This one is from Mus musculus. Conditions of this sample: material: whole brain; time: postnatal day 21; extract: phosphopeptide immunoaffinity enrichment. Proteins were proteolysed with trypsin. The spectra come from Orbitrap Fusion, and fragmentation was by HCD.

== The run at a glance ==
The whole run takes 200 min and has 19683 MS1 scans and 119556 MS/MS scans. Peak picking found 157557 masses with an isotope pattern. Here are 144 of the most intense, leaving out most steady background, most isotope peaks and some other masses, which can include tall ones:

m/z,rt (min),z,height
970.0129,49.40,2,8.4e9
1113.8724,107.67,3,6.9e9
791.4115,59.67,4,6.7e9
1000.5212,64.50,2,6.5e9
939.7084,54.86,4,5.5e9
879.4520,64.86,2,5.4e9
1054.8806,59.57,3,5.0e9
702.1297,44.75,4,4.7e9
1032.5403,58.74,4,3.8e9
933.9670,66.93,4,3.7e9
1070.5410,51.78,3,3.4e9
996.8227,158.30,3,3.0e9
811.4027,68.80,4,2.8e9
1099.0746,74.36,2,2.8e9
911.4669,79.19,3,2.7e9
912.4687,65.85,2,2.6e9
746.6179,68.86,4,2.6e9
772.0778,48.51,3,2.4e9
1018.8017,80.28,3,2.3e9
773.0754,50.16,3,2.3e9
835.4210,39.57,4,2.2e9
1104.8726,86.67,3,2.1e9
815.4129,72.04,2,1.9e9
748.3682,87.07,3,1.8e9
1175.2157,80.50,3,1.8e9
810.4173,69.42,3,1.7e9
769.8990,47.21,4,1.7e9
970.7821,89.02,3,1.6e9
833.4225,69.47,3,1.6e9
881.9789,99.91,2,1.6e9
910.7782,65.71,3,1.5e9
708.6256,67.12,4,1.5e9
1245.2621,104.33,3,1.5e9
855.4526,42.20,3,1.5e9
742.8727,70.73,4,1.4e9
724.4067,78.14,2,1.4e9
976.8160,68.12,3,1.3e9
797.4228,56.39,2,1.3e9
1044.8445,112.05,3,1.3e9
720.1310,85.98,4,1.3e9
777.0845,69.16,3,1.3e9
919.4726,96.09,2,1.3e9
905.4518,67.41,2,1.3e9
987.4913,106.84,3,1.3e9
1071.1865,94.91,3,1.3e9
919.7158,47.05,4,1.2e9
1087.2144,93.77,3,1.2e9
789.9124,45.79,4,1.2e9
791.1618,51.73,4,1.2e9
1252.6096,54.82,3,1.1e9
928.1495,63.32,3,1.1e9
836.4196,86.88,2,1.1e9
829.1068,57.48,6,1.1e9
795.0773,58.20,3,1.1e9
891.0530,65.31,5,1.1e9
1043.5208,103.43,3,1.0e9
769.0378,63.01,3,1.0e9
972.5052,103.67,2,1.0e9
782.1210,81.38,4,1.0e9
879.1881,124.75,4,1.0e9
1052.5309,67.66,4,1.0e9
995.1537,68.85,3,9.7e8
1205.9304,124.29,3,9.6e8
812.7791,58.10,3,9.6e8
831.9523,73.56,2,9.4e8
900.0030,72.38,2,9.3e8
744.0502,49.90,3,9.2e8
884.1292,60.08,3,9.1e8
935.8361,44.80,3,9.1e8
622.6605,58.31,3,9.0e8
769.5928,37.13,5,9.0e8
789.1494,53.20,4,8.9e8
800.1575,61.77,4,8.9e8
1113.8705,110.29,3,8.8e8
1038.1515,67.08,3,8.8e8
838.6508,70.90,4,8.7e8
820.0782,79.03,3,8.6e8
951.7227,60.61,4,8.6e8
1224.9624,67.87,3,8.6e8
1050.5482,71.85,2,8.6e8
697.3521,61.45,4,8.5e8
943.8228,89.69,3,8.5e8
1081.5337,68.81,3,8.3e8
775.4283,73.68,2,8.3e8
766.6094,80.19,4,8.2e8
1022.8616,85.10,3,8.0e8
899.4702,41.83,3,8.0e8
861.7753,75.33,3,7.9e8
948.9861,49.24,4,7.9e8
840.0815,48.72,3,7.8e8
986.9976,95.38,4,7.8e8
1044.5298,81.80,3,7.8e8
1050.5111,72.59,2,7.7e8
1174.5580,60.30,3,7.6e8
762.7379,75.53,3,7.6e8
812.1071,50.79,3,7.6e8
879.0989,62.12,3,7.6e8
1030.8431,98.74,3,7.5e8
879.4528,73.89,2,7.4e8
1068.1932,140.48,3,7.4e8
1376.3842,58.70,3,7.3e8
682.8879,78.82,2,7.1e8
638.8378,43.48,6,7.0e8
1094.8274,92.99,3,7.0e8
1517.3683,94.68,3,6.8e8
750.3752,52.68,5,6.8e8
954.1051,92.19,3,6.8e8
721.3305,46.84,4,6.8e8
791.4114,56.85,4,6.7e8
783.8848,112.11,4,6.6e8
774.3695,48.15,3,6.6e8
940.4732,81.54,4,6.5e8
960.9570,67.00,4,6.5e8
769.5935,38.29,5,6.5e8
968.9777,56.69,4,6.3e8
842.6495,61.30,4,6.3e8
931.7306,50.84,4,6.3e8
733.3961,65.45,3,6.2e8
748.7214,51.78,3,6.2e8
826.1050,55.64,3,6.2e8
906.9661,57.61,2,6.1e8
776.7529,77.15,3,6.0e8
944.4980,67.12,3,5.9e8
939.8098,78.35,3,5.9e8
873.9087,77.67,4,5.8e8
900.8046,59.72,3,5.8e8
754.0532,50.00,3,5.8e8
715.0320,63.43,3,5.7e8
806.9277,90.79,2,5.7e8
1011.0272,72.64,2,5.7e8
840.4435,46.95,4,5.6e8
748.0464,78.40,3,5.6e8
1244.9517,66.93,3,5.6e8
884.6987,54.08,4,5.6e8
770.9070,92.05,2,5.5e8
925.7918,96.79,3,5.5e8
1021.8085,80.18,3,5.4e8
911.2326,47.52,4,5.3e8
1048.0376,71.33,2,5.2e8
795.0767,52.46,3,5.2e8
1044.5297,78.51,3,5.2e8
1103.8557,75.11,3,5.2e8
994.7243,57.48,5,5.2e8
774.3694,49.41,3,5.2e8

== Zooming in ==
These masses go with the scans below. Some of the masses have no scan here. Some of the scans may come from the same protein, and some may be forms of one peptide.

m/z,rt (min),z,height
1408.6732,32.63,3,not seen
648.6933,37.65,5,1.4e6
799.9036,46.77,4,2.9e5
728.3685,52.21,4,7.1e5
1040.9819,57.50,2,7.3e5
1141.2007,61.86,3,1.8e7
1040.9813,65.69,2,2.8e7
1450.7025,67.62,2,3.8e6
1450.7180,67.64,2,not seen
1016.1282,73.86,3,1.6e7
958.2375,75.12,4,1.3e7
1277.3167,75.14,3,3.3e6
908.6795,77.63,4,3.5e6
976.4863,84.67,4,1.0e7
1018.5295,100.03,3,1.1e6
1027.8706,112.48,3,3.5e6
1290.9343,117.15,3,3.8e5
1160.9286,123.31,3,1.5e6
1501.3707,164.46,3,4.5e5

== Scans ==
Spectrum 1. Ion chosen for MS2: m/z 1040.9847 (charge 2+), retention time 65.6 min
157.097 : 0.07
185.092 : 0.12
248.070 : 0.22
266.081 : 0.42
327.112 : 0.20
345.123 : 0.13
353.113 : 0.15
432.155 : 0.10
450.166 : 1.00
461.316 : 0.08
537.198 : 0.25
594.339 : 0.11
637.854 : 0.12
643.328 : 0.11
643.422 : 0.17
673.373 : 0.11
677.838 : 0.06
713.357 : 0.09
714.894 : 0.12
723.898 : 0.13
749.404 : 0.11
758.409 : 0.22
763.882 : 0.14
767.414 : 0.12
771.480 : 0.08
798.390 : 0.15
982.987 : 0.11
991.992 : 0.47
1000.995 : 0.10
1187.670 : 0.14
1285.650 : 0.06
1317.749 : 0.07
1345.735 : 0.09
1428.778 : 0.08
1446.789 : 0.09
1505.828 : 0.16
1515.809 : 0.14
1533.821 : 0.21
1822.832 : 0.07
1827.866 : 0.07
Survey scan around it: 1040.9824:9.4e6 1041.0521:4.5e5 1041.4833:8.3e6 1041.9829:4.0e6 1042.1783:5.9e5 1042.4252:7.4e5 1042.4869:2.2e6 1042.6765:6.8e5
Annotation: 266.081 y2 | 353.113 y3 | 450.166 y4 | 537.198 y5 | 461.316 b1 | 1285.650 b8 | 643.328 b8^2 | 248.070 y2-H2O | 432.155 y4-H2O | 643.422 b3-H3PO4 | 771.480 b4-H3PO4 | 1187.670 b8-H3PO4 | 594.339 b8-H3PO4^2 | 637.854 b9-H3PO4^2 | 677.838 b9-H2O^2 | 1345.735 b10-H3PO4 | 673.373 b10-H3PO4^2 | 713.357 b10-H2O^2 | 1446.789 b11-H3PO4 | 723.898 b11-H3PO4^2 | 763.882 b11-H2O^2 | 1533.821 b12-H3PO4 | 767.414 b12-H3PO4^2 | 991.992 precursor-H3PO4^2 | 157.097 int. SP-CO | 185.092 int. SP | 327.112 int. PSC(+57.02)-H2O | 345.123 int. PSC(+57.02)
Likeliest peptide: (+304.21)-RLS(+79.97)QSSLESATSPSC(+57.02)S (70%); or (+304.21)-RLSQSS(+79.97)LESATSPSC(+57.02)S (20%); or (+304.21)-RLSQS(+79.97)SLESATSPSC(+57.02)S (10%)
The site of the modification is ambiguous.

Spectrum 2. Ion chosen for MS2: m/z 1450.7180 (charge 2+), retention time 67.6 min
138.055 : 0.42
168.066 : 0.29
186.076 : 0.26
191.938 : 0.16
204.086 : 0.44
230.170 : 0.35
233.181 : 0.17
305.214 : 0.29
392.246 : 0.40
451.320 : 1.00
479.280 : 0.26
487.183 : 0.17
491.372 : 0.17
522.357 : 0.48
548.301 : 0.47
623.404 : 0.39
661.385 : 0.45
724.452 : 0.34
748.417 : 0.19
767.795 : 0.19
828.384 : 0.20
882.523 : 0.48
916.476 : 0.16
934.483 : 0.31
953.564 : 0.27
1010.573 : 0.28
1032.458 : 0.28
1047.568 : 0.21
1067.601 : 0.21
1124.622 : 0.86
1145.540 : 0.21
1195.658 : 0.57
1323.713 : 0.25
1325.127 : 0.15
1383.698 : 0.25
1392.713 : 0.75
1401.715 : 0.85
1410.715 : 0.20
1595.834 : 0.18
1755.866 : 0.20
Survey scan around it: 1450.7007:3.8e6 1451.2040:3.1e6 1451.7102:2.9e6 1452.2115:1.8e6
Annotation: 451.320 y1 | 522.357 y2 | 623.404 y3 | 724.452 y4 | 882.523 y6 | 953.564 y7 | 1010.573 y8 | 1067.601 y9 | 1124.622 y10 | 1195.658 y11 | 1323.713 y12 | 1595.834 y15 | 1755.866 y16 | 392.246 b1 | 479.280 b2 | 1032.458 b7 | 1145.540 b8 | 548.301 b3-H3PO4 | 661.385 b4-H3PO4 | 748.417 b5-H3PO4 | 828.384 b5-H2O | 934.483 b7-H3PO4 | 1047.568 b8-H3PO4 | 1401.715 precursor-H3PO4^2 | 305.214 cleaved tag
Likeliest peptide: (+304.21)-SSS(+79.97)ISGEIC(+57.02)GSQQAGGGAGTTTAK(+304.21) (85%)

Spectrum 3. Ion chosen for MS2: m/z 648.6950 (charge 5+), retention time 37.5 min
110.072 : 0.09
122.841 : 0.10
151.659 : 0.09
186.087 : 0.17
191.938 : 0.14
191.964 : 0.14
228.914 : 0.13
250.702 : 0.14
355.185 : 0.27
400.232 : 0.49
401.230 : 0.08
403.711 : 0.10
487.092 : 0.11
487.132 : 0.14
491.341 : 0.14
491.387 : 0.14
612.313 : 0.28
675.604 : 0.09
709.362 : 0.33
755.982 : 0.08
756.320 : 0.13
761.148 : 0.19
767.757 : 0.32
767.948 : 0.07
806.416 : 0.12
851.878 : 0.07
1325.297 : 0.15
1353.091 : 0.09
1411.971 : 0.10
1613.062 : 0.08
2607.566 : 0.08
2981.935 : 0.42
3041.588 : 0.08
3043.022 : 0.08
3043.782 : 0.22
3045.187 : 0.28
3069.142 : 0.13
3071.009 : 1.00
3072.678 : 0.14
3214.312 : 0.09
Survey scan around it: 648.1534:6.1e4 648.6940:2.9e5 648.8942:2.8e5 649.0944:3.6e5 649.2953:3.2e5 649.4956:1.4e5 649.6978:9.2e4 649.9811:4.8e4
Annotation: 400.232 y3 | 612.313 y5 | 709.362 y6 | 355.185 y6^2 | 806.416 y7 | 403.711 y7^2 | 675.604 b18^3 | 755.982 b21^3 | 110.072 immonium H | 756.320 b21^3 iso1
Likeliest peptide: (+42.01)-AGQPSHMPHGGS(+79.97)PNHLC(+57.02)HALGPAPPPDPQR (40%); or (+42.01)-AGQPS(+79.97)HMPHGGSPNHLC(+57.02)HALGPAPPPDPQR (20%)
The site of the modification is ambiguous.

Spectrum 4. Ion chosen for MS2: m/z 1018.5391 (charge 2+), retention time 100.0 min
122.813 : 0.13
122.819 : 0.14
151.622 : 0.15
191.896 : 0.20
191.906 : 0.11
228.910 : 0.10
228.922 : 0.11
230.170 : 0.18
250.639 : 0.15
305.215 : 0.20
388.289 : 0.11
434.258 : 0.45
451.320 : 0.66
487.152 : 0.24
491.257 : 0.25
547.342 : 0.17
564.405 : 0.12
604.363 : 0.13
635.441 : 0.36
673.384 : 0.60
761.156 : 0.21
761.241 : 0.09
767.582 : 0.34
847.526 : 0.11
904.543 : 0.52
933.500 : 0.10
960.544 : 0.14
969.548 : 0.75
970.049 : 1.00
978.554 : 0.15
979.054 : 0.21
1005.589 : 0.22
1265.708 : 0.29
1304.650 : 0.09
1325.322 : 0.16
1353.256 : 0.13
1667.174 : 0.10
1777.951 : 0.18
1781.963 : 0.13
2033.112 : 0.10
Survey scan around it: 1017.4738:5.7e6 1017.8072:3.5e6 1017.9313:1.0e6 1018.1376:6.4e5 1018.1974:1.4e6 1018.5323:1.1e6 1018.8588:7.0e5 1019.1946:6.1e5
Annotation: 451.320 y1 | 564.405 y2 | 635.441 y3 | 847.526 y5 | 904.543 y6 | 1005.589 y7 | 1265.708 y9 | 434.258 b1 | 547.342 b2 | 604.363 b3 | 673.384 b4-H3PO4 | 933.500 b6-H3PO4 | 969.548 precursor-H3PO4^2 | 305.215 cleaved tag | 970.049 precursor-H3PO4^2 iso1
Likeliest peptide: (+304.21)-ELGS(+79.97)PYTGPDALK(+304.21) (99%)

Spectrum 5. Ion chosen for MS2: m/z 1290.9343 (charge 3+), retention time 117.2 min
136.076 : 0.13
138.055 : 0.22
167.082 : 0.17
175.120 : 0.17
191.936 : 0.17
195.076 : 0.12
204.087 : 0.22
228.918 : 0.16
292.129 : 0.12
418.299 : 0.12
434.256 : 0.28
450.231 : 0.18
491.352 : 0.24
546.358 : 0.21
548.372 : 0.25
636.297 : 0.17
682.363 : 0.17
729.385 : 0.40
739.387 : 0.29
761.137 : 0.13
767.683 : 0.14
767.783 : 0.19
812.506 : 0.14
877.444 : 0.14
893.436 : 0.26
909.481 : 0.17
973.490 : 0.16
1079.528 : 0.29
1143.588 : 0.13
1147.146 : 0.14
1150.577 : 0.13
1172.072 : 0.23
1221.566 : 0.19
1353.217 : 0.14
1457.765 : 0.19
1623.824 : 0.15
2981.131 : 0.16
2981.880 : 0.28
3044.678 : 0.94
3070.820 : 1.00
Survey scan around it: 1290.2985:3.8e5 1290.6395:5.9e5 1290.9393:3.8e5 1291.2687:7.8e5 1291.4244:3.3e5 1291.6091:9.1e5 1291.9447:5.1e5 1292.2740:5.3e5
Annotation: 175.120 y1 | 450.231 y4 | 636.297 y6 | 893.436 y9 | 1079.528 y11 | 1150.577 y12 | 1457.765 y15 | 729.385 y15^2 | 434.256 b1 | 877.444 b5
Likeliest peptide: (+304.21)-EPM(+15.99)AQQDSGQNTSVQPMPS(+79.97)PPLASVASVADSSTR (85%)

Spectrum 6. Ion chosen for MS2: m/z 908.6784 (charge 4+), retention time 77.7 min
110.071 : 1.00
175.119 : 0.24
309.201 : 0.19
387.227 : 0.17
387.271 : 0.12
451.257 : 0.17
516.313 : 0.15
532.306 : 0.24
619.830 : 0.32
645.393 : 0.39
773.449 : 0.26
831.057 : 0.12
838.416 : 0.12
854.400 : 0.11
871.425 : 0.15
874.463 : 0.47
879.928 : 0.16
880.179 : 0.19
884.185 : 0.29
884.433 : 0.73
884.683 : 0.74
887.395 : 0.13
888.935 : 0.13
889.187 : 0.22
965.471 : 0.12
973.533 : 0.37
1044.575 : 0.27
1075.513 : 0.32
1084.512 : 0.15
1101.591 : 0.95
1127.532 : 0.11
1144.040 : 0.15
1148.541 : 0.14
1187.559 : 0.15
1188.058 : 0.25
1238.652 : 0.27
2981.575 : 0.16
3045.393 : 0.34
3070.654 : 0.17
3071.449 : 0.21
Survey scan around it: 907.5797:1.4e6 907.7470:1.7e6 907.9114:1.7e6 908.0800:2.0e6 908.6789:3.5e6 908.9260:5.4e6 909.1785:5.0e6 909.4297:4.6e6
Annotation: 175.119 y1 | 387.271 y3 | 516.313 y4 | 874.463 y7 | 973.533 y8 | 1044.575 y9 | 1101.591 y10 | 1238.652 y11 | 619.830 y11^2 | 965.471 y17^2 | 1075.513 y19^2 | 1144.040 y20^2 | 1187.559 y21^2 | 871.425 b5 | 887.395 b13^2 | 3071.449 y27-H2O | 532.306 b3-H3PO4 | 645.393 b4-H3PO4 | 773.449 b5-H3PO4 | 854.400 b5-NH3 | 838.416 b13-H3PO4^2 | 1148.541 b18-H3PO4^2 | 884.185 precursor-H3PO4^4 | 110.071 immonium H | 884.433 precursor-H3PO4^4 iso1 | 884.683 precursor-H3PO4^4 iso2 | 1188.058 y21^2 iso1
Likeliest peptide: (+304.21)-T(+79.97)GSIQQC(+57.02)VSHGYAFSQEEHGAVTQEEIVR (50%); or (+304.21)-TGS(+79.97)IQQC(+57.02)VSHGYAFSQEEHGAVTQEEIVR (50%)
The site of the modification is ambiguous.

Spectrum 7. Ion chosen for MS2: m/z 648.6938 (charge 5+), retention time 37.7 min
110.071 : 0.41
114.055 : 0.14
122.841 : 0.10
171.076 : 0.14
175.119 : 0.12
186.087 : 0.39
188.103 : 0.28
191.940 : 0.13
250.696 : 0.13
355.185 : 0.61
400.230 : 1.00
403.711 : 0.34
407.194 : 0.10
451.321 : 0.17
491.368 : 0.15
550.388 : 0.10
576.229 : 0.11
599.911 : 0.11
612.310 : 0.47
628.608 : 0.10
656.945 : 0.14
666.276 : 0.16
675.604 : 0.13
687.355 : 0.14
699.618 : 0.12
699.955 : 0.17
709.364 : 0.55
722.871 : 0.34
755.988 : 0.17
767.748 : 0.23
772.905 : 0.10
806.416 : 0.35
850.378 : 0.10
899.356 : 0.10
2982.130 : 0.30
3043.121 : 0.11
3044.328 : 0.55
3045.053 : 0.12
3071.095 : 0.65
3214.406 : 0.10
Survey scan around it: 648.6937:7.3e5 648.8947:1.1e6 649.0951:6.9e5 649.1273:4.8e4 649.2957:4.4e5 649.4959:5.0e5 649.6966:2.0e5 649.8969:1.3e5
Annotation: 175.119 y1 | 400.230 y3 | 612.310 y5 | 709.364 y6 | 355.185 y6^2 | 806.416 y7 | 403.711 y7^2 | 114.055 b1 | 171.076 b2 | 675.604 b18^3 | 755.988 b21^3 | 186.087 int. GQ | 407.194 int. PPPD | 110.071 immonium H
Likeliest peptide: (+42.01)-AGQPSHMPHGGS(+79.97)PNHLC(+57.02)HALGPAPPPDPQR (60%); or (+42.01)-AGQPS(+79.97)HMPHGGSPNHLC(+57.02)HALGPAPPPDPQR (30%)
The site of the modification is ambiguous.

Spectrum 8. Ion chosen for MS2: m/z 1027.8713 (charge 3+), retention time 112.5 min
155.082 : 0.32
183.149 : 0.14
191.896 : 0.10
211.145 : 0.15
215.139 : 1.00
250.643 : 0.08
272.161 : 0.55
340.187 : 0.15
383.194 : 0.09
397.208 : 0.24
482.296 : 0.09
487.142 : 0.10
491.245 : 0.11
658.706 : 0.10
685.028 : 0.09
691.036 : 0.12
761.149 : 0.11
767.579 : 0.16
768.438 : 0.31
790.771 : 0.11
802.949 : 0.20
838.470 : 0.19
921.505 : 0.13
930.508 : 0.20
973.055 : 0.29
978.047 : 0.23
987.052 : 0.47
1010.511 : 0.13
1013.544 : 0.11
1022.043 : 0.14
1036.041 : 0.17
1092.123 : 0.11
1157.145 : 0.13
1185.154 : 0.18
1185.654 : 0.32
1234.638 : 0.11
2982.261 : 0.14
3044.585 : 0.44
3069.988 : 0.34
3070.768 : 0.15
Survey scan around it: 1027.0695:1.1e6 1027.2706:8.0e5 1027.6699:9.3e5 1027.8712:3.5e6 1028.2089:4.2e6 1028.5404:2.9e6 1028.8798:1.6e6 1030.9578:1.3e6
Annotation: 215.139 y2 | 272.161 y3 | 768.438 b8^2 | 1036.041 b13^2 | 383.194 y4-H2O | 802.949 b9-H3PO4^2 | 838.470 b10-H3PO4^2 | 930.508 b12-H3PO4^2 | 987.052 b13-H3PO4^2 | 1092.123 b15-H3PO4^2 | 1185.154 b17-H3PO4^2 | 155.082 int. GP | 183.149 int. LP-CO | 211.145 int. LP | 340.187 int. PLE | 397.208 int. PLEG | 1185.654 b17-H3PO4^2 iso1
Likeliest peptide: (+304.21)-K(+304.21)EERPTADS(+79.97)APSLPLEGITEGPV (90%)

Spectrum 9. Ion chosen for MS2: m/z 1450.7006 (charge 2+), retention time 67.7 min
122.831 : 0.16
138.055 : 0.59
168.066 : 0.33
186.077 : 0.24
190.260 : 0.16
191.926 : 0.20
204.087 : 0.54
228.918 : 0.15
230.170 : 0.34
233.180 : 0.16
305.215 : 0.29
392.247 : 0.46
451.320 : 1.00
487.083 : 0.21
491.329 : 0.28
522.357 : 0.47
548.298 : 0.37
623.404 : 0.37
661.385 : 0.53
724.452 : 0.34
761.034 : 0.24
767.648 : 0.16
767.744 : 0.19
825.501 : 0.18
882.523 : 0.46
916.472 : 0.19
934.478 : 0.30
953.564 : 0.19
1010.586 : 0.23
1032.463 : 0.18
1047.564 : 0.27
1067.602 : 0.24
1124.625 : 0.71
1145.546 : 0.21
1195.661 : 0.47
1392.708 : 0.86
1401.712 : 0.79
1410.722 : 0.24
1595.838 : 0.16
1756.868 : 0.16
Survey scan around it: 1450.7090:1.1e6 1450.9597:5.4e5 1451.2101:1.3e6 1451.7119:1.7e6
Same precursor as scan 2 and at about the same time. The peaks in common include scan 2's y4, y6, y7, y8, y9, y10, y11 and y15.
Annotation: 451.320 y1 | 522.357 y2 | 623.404 y3 | 724.452 y4 | 825.501 y5 | 882.523 y6 | 953.564 y7 | 1010.586 y8 | 1067.602 y9 | 1124.625 y10 | 1195.661 y11 | 1595.838 y15 | 392.247 b1 | 1032.463 b7 | 1145.546 b8 | 548.298 b3-H3PO4 | 661.385 b4-H3PO4 | 934.478 b7-H3PO4 | 1047.564 b8-H3PO4 | 1401.712 precursor-H3PO4^2 | 305.215 cleaved tag
Likeliest peptide: (+304.21)-SSS(+79.97)ISGEIC(+57.02)GSQQAGGGAGTTTAK(+304.21) (70%); or (+304.21)-SS(+79.97)SISGEIC(+57.02)GSQQAGGGAGTTTAK(+304.21) (20%); or (+304.21)-SSSIS(+79.97)GEIC(+57.02)GSQQAGGGAGTTTAK(+304.21) (10%)
The site of the modification is ambiguous.

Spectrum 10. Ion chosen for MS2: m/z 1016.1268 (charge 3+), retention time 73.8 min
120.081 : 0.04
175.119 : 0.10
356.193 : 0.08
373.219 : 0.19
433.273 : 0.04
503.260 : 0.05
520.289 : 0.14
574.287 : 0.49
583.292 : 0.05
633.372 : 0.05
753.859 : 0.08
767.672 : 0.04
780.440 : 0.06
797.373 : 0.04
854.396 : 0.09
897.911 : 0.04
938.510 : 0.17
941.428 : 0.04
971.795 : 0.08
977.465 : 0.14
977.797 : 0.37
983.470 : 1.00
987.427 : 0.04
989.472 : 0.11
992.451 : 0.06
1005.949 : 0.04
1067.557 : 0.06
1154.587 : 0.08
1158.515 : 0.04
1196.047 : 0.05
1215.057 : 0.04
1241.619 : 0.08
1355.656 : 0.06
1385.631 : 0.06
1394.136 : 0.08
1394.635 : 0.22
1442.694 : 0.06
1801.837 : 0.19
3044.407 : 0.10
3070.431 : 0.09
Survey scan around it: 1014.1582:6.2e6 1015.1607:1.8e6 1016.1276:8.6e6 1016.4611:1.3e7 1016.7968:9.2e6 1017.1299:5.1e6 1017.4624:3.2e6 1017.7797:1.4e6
Annotation: 175.119 y1 | 373.219 y3 | 520.289 y4 | 633.372 y5 | 780.440 y6 | 938.510 y8 | 1067.557 y9 | 1154.587 y10 | 1241.619 y11 | 1355.656 y12 | 1442.694 y13 | 1801.837 y17 | 433.273 b1 | 356.193 y3-NH3 | 503.260 y4-NH3 | 574.287 b8-H3PO4^2 | 753.859 b12-H3PO4^2 | 797.373 b13-H3PO4^2 | 854.396 b14-H3PO4^2 | 897.911 b15-H3PO4^2 | 941.428 b16-H3PO4^2 | 1005.949 b17-H3PO4^2 | 1158.515 b20-H3PO4^2 | 1215.057 b21-H3PO4^2 | 983.470 precursor-H3PO4^3 | 120.081 immonium F
Likeliest peptide: (+304.21)-QGS(+79.97)RESTDGSTNSNSSEGTFIFPTR (40%); or (+304.21)-QGSRES(+79.97)TDGSTNSNSSEGTFIFPTR (40%); or (+304.21)-QGSREST(+79.97)DGSTNSNSSEGTFIFPTR (15%)
The site of the modification is ambiguous.

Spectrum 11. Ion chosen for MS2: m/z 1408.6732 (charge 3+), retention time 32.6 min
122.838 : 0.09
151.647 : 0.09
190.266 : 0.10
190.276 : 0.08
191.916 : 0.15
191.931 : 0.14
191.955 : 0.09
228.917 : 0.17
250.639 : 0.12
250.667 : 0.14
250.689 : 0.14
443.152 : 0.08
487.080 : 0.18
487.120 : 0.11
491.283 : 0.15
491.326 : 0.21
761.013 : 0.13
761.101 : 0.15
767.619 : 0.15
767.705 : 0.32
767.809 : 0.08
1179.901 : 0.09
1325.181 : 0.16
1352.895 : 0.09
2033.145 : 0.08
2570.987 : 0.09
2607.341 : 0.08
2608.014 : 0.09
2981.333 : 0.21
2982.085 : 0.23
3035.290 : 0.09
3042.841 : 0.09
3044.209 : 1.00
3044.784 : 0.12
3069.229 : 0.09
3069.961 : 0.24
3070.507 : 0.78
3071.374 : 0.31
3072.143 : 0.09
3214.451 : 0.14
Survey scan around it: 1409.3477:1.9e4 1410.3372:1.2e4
Annotation: nothing assigned
Likeliest peptide: none found

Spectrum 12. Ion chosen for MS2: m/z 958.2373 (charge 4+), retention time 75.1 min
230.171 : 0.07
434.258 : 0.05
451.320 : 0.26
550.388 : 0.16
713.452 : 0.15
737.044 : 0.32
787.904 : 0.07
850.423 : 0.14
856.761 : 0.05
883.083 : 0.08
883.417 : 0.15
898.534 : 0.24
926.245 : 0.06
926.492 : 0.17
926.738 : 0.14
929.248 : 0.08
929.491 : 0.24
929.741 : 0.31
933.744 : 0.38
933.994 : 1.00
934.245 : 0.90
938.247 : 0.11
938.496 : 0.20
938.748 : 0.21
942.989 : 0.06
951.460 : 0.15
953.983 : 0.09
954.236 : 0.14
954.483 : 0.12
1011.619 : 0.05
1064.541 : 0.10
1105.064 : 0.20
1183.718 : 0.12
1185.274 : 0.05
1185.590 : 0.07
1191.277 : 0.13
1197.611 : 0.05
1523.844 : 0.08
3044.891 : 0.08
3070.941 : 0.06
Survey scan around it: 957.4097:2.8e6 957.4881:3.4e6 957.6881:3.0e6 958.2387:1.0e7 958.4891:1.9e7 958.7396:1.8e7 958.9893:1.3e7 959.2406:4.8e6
Annotation: 451.320 y1 | 550.388 y2 | 713.452 y3 | 898.534 y5 | 1011.619 y6 | 1523.844 y11 | 434.258 b1 | 951.460 b6 | 1064.541 b7 | 787.904 b12^2 | 942.989 b15^2 | 883.083 b22^3 | 1197.611 y19-H2O^2 | 933.994 b15-H2O^2 | 1105.064 b19-H3PO4^2 | 933.744 precursor-H3PO4^4 | 953.983 precursor-NH3^4 | 883.417 b22^3 iso1 | 954.236 precursor-NH3^4 iso1 | 954.483 precursor-NH3^4 iso2
Likeliest peptide: (+304.21)-EEATSELPGAERPGRPASS(+79.97)PQDATIGQYVK(+304.21) (70%); or (+304.21)-EEATSELPGAERPGRPAS(+79.97)SPQDATIGQYVK(+304.21) (15%)
The site of the modification is ambiguous.

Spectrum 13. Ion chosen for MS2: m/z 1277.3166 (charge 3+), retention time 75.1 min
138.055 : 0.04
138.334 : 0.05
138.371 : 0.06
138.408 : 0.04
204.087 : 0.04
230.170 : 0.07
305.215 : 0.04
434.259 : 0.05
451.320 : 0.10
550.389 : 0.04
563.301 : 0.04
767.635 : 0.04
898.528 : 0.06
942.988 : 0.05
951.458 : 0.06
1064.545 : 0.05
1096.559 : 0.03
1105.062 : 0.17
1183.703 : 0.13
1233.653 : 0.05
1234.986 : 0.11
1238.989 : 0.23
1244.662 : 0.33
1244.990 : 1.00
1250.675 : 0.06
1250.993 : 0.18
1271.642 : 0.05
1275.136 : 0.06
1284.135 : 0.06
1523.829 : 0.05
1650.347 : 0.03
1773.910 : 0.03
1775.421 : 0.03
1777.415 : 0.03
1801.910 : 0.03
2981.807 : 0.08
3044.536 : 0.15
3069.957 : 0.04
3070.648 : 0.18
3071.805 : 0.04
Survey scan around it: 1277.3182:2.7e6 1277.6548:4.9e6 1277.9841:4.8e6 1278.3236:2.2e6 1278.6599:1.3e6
Annotation: 451.320 y1 | 550.389 y2 | 898.528 y5 | 1183.703 y8 | 1523.829 y11 | 434.259 b1 | 563.301 b2 | 951.458 b6 | 1064.545 b7 | 942.988 b15^2 | 1105.062 b19-H3PO4^2 | 1275.136 b22-H3PO4^2 | 1244.662 precursor-H3PO4^3 | 1271.642 precursor-NH3^3 | 305.215 cleaved tag | 1244.990 precursor-H3PO4^3 iso1
Likeliest peptide: (+304.21)-EEATSELPGAERPGRPASS(+79.97)PQDATIGQYVK(+304.21) (80%); or (+304.21)-EEATSELPGAERPGRPAS(+79.97)SPQDATIGQYVK(+304.21) (5%)
The site of the modification is ambiguous.

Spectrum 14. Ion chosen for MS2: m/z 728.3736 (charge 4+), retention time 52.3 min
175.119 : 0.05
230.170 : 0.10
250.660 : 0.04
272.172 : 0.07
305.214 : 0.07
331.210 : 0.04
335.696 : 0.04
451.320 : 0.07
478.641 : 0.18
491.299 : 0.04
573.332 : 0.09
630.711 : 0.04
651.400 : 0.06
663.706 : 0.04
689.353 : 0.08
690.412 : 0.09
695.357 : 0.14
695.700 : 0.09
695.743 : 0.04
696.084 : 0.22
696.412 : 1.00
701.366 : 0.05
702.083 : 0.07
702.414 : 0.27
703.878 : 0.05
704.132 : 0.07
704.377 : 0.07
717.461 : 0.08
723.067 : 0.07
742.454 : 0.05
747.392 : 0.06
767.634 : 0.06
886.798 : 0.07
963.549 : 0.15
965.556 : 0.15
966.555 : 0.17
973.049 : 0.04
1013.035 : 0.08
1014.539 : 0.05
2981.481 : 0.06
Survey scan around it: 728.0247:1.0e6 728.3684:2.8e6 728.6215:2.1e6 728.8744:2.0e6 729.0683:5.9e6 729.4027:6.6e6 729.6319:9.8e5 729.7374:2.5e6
Annotation: 175.119 y1 | 272.172 y2 | 717.461 y7^2 | 478.641 y7^3 | 747.392 y14^3 | 573.332 b3-H3PO4 | 703.878 precursor-H3PO4^4 | 305.214 cleaved tag | 704.132 precursor-H3PO4^4 iso1 | 704.377 precursor-H3PO4^4 iso2
Likeliest peptide: (+304.21)-AQS(+79.97)PC(+57.02)FGDDDPAK(+304.21)K(+304.21)EPR (90%)

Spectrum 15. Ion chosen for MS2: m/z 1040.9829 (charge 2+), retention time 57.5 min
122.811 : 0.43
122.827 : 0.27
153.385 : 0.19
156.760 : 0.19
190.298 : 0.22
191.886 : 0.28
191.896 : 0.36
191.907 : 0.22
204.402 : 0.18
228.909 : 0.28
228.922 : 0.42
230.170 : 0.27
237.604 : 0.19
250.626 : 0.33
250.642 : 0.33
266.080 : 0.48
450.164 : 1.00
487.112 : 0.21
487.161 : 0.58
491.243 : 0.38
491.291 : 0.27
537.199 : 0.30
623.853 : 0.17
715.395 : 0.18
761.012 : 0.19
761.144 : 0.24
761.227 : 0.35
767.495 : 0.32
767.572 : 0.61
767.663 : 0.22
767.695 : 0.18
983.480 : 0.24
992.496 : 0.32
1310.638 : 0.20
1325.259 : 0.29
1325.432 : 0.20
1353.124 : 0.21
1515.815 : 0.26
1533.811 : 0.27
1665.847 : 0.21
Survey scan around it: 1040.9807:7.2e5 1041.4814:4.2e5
Annotation: 266.080 y2 | 450.164 y4 | 1533.811 b12-H3PO4
Likeliest peptide: (+304.21)-RLSQSSLESATS(+79.97)PSC(+57.02)S (25%); or (+304.21)-RLSQSSLES(+79.97)ATSPSC(+57.02)S (15%); or (+304.21)-RLSQSSLESAT(+79.97)SPSC(+57.02)S (15%)
The site of the modification is ambiguous.

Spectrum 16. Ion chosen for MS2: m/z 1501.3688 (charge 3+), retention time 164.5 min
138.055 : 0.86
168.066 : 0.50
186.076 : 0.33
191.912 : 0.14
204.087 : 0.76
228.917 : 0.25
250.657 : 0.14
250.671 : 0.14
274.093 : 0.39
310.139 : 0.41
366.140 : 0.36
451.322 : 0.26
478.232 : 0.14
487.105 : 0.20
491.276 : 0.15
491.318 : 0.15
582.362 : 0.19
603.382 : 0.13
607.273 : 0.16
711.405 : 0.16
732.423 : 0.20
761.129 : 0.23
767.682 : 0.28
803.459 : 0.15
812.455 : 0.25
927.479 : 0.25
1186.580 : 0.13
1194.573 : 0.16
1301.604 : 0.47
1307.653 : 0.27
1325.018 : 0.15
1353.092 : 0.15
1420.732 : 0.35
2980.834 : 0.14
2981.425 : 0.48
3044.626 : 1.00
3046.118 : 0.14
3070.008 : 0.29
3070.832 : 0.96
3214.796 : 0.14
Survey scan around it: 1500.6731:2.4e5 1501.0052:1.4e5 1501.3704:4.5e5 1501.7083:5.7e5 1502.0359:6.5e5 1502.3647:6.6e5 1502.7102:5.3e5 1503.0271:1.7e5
Annotation: 451.322 y1 | 582.362 y2 | 711.405 y3 | 812.455 y4 | 927.479 y5 | 1186.580 y7 | 1301.604 y8 | 603.382 b3 | 732.423 b4 | 803.459 b5 | 1194.573 b8 | 1307.653 b9 | 1420.732 b10 | 310.139 int. PPD | 478.232 int. PPDPA | 607.273 int. PPDPAE
Likeliest peptide: (+304.21)-QGLEAM(+15.99)DEILSS(+79.97)PEPPDPAEVGDLFYDC(+57.02)VDTEMK(+304.21) (70%); or (+304.21)-QGLEAM(+15.99)DEILS(+79.97)SPEPPDPAEVGDLFYDC(+57.02)VDTEMK(+304.21) (15%); or (+304.21)-QGLEAM(+15.99)DEILSSPEPPDPAEVGDLFY(+79.97)DC(+57.02)VDTEMK(+304.21) (5%)
The site of the modification is ambiguous.

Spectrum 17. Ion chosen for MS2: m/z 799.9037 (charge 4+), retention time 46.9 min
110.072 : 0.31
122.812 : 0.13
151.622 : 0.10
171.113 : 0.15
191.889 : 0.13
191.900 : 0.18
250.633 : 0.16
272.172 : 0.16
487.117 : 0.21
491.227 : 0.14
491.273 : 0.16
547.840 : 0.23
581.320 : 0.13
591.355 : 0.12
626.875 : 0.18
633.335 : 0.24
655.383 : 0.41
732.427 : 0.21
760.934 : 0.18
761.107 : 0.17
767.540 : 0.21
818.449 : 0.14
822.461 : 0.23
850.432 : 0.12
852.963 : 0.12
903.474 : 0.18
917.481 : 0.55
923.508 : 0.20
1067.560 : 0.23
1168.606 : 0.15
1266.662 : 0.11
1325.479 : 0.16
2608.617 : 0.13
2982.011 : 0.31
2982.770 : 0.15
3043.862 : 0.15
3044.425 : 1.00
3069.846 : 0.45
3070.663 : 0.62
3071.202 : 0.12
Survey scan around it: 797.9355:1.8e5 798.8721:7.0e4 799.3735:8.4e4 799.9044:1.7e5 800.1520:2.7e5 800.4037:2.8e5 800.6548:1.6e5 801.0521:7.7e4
Annotation: 272.172 y2 | 581.320 y5 | 822.461 y8 | 923.508 y9 | 1067.560 y11 | 1168.606 y12 | 633.335 y13^2 | 547.840 b4^2 | 591.355 b5^2 | 626.875 b6^2 | 655.383 b7^2 | 732.427 b9^2 | 760.934 b10^2 | 818.449 b11^2 | 852.963 b12-H3PO4^2 | 917.481 b13-H3PO4^2 | 110.072 immonium H
Likeliest peptide: (+304.21)-EK(+304.21)VESAGPGGDS(+79.97)EPTGSTGALAHTPR (99%)

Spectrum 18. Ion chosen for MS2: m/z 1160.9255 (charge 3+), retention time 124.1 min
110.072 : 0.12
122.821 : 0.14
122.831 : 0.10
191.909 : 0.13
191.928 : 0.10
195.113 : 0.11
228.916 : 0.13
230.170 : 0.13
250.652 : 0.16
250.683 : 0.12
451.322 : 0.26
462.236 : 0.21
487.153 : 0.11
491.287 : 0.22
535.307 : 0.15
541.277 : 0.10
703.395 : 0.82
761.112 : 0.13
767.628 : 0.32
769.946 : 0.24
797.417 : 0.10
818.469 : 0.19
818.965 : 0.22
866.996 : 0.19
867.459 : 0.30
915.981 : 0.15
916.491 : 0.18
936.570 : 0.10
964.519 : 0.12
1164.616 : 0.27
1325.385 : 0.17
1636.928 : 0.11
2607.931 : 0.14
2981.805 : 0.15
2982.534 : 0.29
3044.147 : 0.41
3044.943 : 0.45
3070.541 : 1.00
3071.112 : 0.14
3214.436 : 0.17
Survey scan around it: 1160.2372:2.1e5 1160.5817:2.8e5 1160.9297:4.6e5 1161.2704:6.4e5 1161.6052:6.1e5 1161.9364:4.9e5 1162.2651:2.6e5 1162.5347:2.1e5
Annotation: 451.322 y1 | 936.570 y6 | 867.459 y13^2 | 915.981 y14^2 | 964.519 y15^2 | 535.307 b2 | 703.395 b4 | 769.946 y12-H3PO4^2 | 818.469 y13-H3PO4^2 | 866.996 y14-H3PO4^2 | 1164.616 b9-H3PO4 | 818.965 y13-H3PO4^2 iso1
Likeliest peptide: (+304.21)-ETPAPPPST(+79.97)PPPPPPPPPEIS(+79.97)PSTSLK(+304.21) (55%); or (+304.21)-ETPAPPPS(+79.97)TPPPPPPPPPEIS(+79.97)PSTSLK(+304.21) (30%)
The site of the modification is ambiguous.

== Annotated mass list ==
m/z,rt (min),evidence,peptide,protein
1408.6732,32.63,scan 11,unassigned,-
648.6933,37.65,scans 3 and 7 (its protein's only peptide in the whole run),(+42.01)-AGQPSHMPHGGS(+79.97)PNHLC(+57.02)HALGPAPPPDPQR (site uncertain),Nek6 (rests on one peptide)
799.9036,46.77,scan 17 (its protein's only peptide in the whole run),(+304.21)-EK(+304.21)VESAGPGGDS(+79.97)EPTGSTGALAHTPR,Kmt2b (rests on one peptide)
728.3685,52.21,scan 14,(+304.21)-AQS(+79.97)PC(+57.02)FGDDDPAK(+304.21)K(+304.21)EPR,Scrn1
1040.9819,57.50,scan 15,(+304.21)-RLSQSSLESATS(+79.97)PSC(+57.02)S (only a guess),"Rims3, if the peptide is right"
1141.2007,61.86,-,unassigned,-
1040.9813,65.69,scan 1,(+304.21)-RLS(+79.97)QSSLESATSPSC(+57.02)S (site uncertain),Rims3
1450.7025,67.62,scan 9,(+304.21)-SSS(+79.97)ISGEIC(+57.02)GSQQAGGGAGTTTAK(+304.21) (site uncertain),Rims3
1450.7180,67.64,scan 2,(+304.21)-SSS(+79.97)ISGEIC(+57.02)GSQQAGGGAGTTTAK(+304.21),Rims3
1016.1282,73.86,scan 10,(+304.21)-QGS(+79.97)RESTDGSTNSNSSEGTFIFPTR (site uncertain),Rims3
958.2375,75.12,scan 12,(+304.21)-EEATSELPGAERPGRPASS(+79.97)PQDATIGQYVK(+304.21) (site uncertain),Kank4
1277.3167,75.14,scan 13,(+304.21)-EEATSELPGAERPGRPASS(+79.97)PQDATIGQYVK(+304.21) (site uncertain),Kank4
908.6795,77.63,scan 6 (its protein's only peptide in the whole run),(+304.21)-T(+79.97)GSIQQC(+57.02)VSHGYAFSQEEHGAVTQEEIVR (site uncertain),Atp8a2 (rests on one peptide)
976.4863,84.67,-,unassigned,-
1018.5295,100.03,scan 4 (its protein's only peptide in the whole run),(+304.21)-ELGS(+79.97)PYTGPDALK(+304.21),Esyt3 (rests on one peptide)
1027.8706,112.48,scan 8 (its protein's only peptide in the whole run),(+304.21)-K(+304.21)EERPTADS(+79.97)APSLPLEGITEGPV,Plpp4 (rests on one peptide)
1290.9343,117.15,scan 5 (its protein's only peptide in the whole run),(+304.21)-EPM(+15.99)AQQDSGQNTSVQPMPS(+79.97)PPLASVASVADSSTR,Daxx (rests on one peptide)
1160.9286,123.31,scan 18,(+304.21)-ETPAPPPST(+79.97)PPPPPPPPPEIS(+79.97)PSTSLK(+304.21) (site uncertain),Kank4
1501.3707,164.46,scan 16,(+304.21)-QGLEAM(+15.99)DEILSS(+79.97)PEPPDPAEVGDLFYDC(+57.02)VDTEMK(+304.21) (site uncertain),Scrn1

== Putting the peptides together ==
- Scans 1, 2, 9 and 10: 3 peptides of Regulating synaptic membrane exocytosis protein 3 (Rims3, Q80U57). These scans cover residues 20-43, 102-126 and 292-307 of its 307 residues. Scan 15 may belong here too.
- Scans 12, 13 and 18: 2 peptides of KN motif and ankyrin repeat domain-containing protein 4 (Kank4, Q6P9J5). These scans cover residues 542-571 and 631-657 of its 1016 residues.
- Scans 14 and 16: 2 peptides of Secernin-1 (Scrn1, Q9CZC8). These scans cover residues 320-336 and 378-411 of its 414 residues.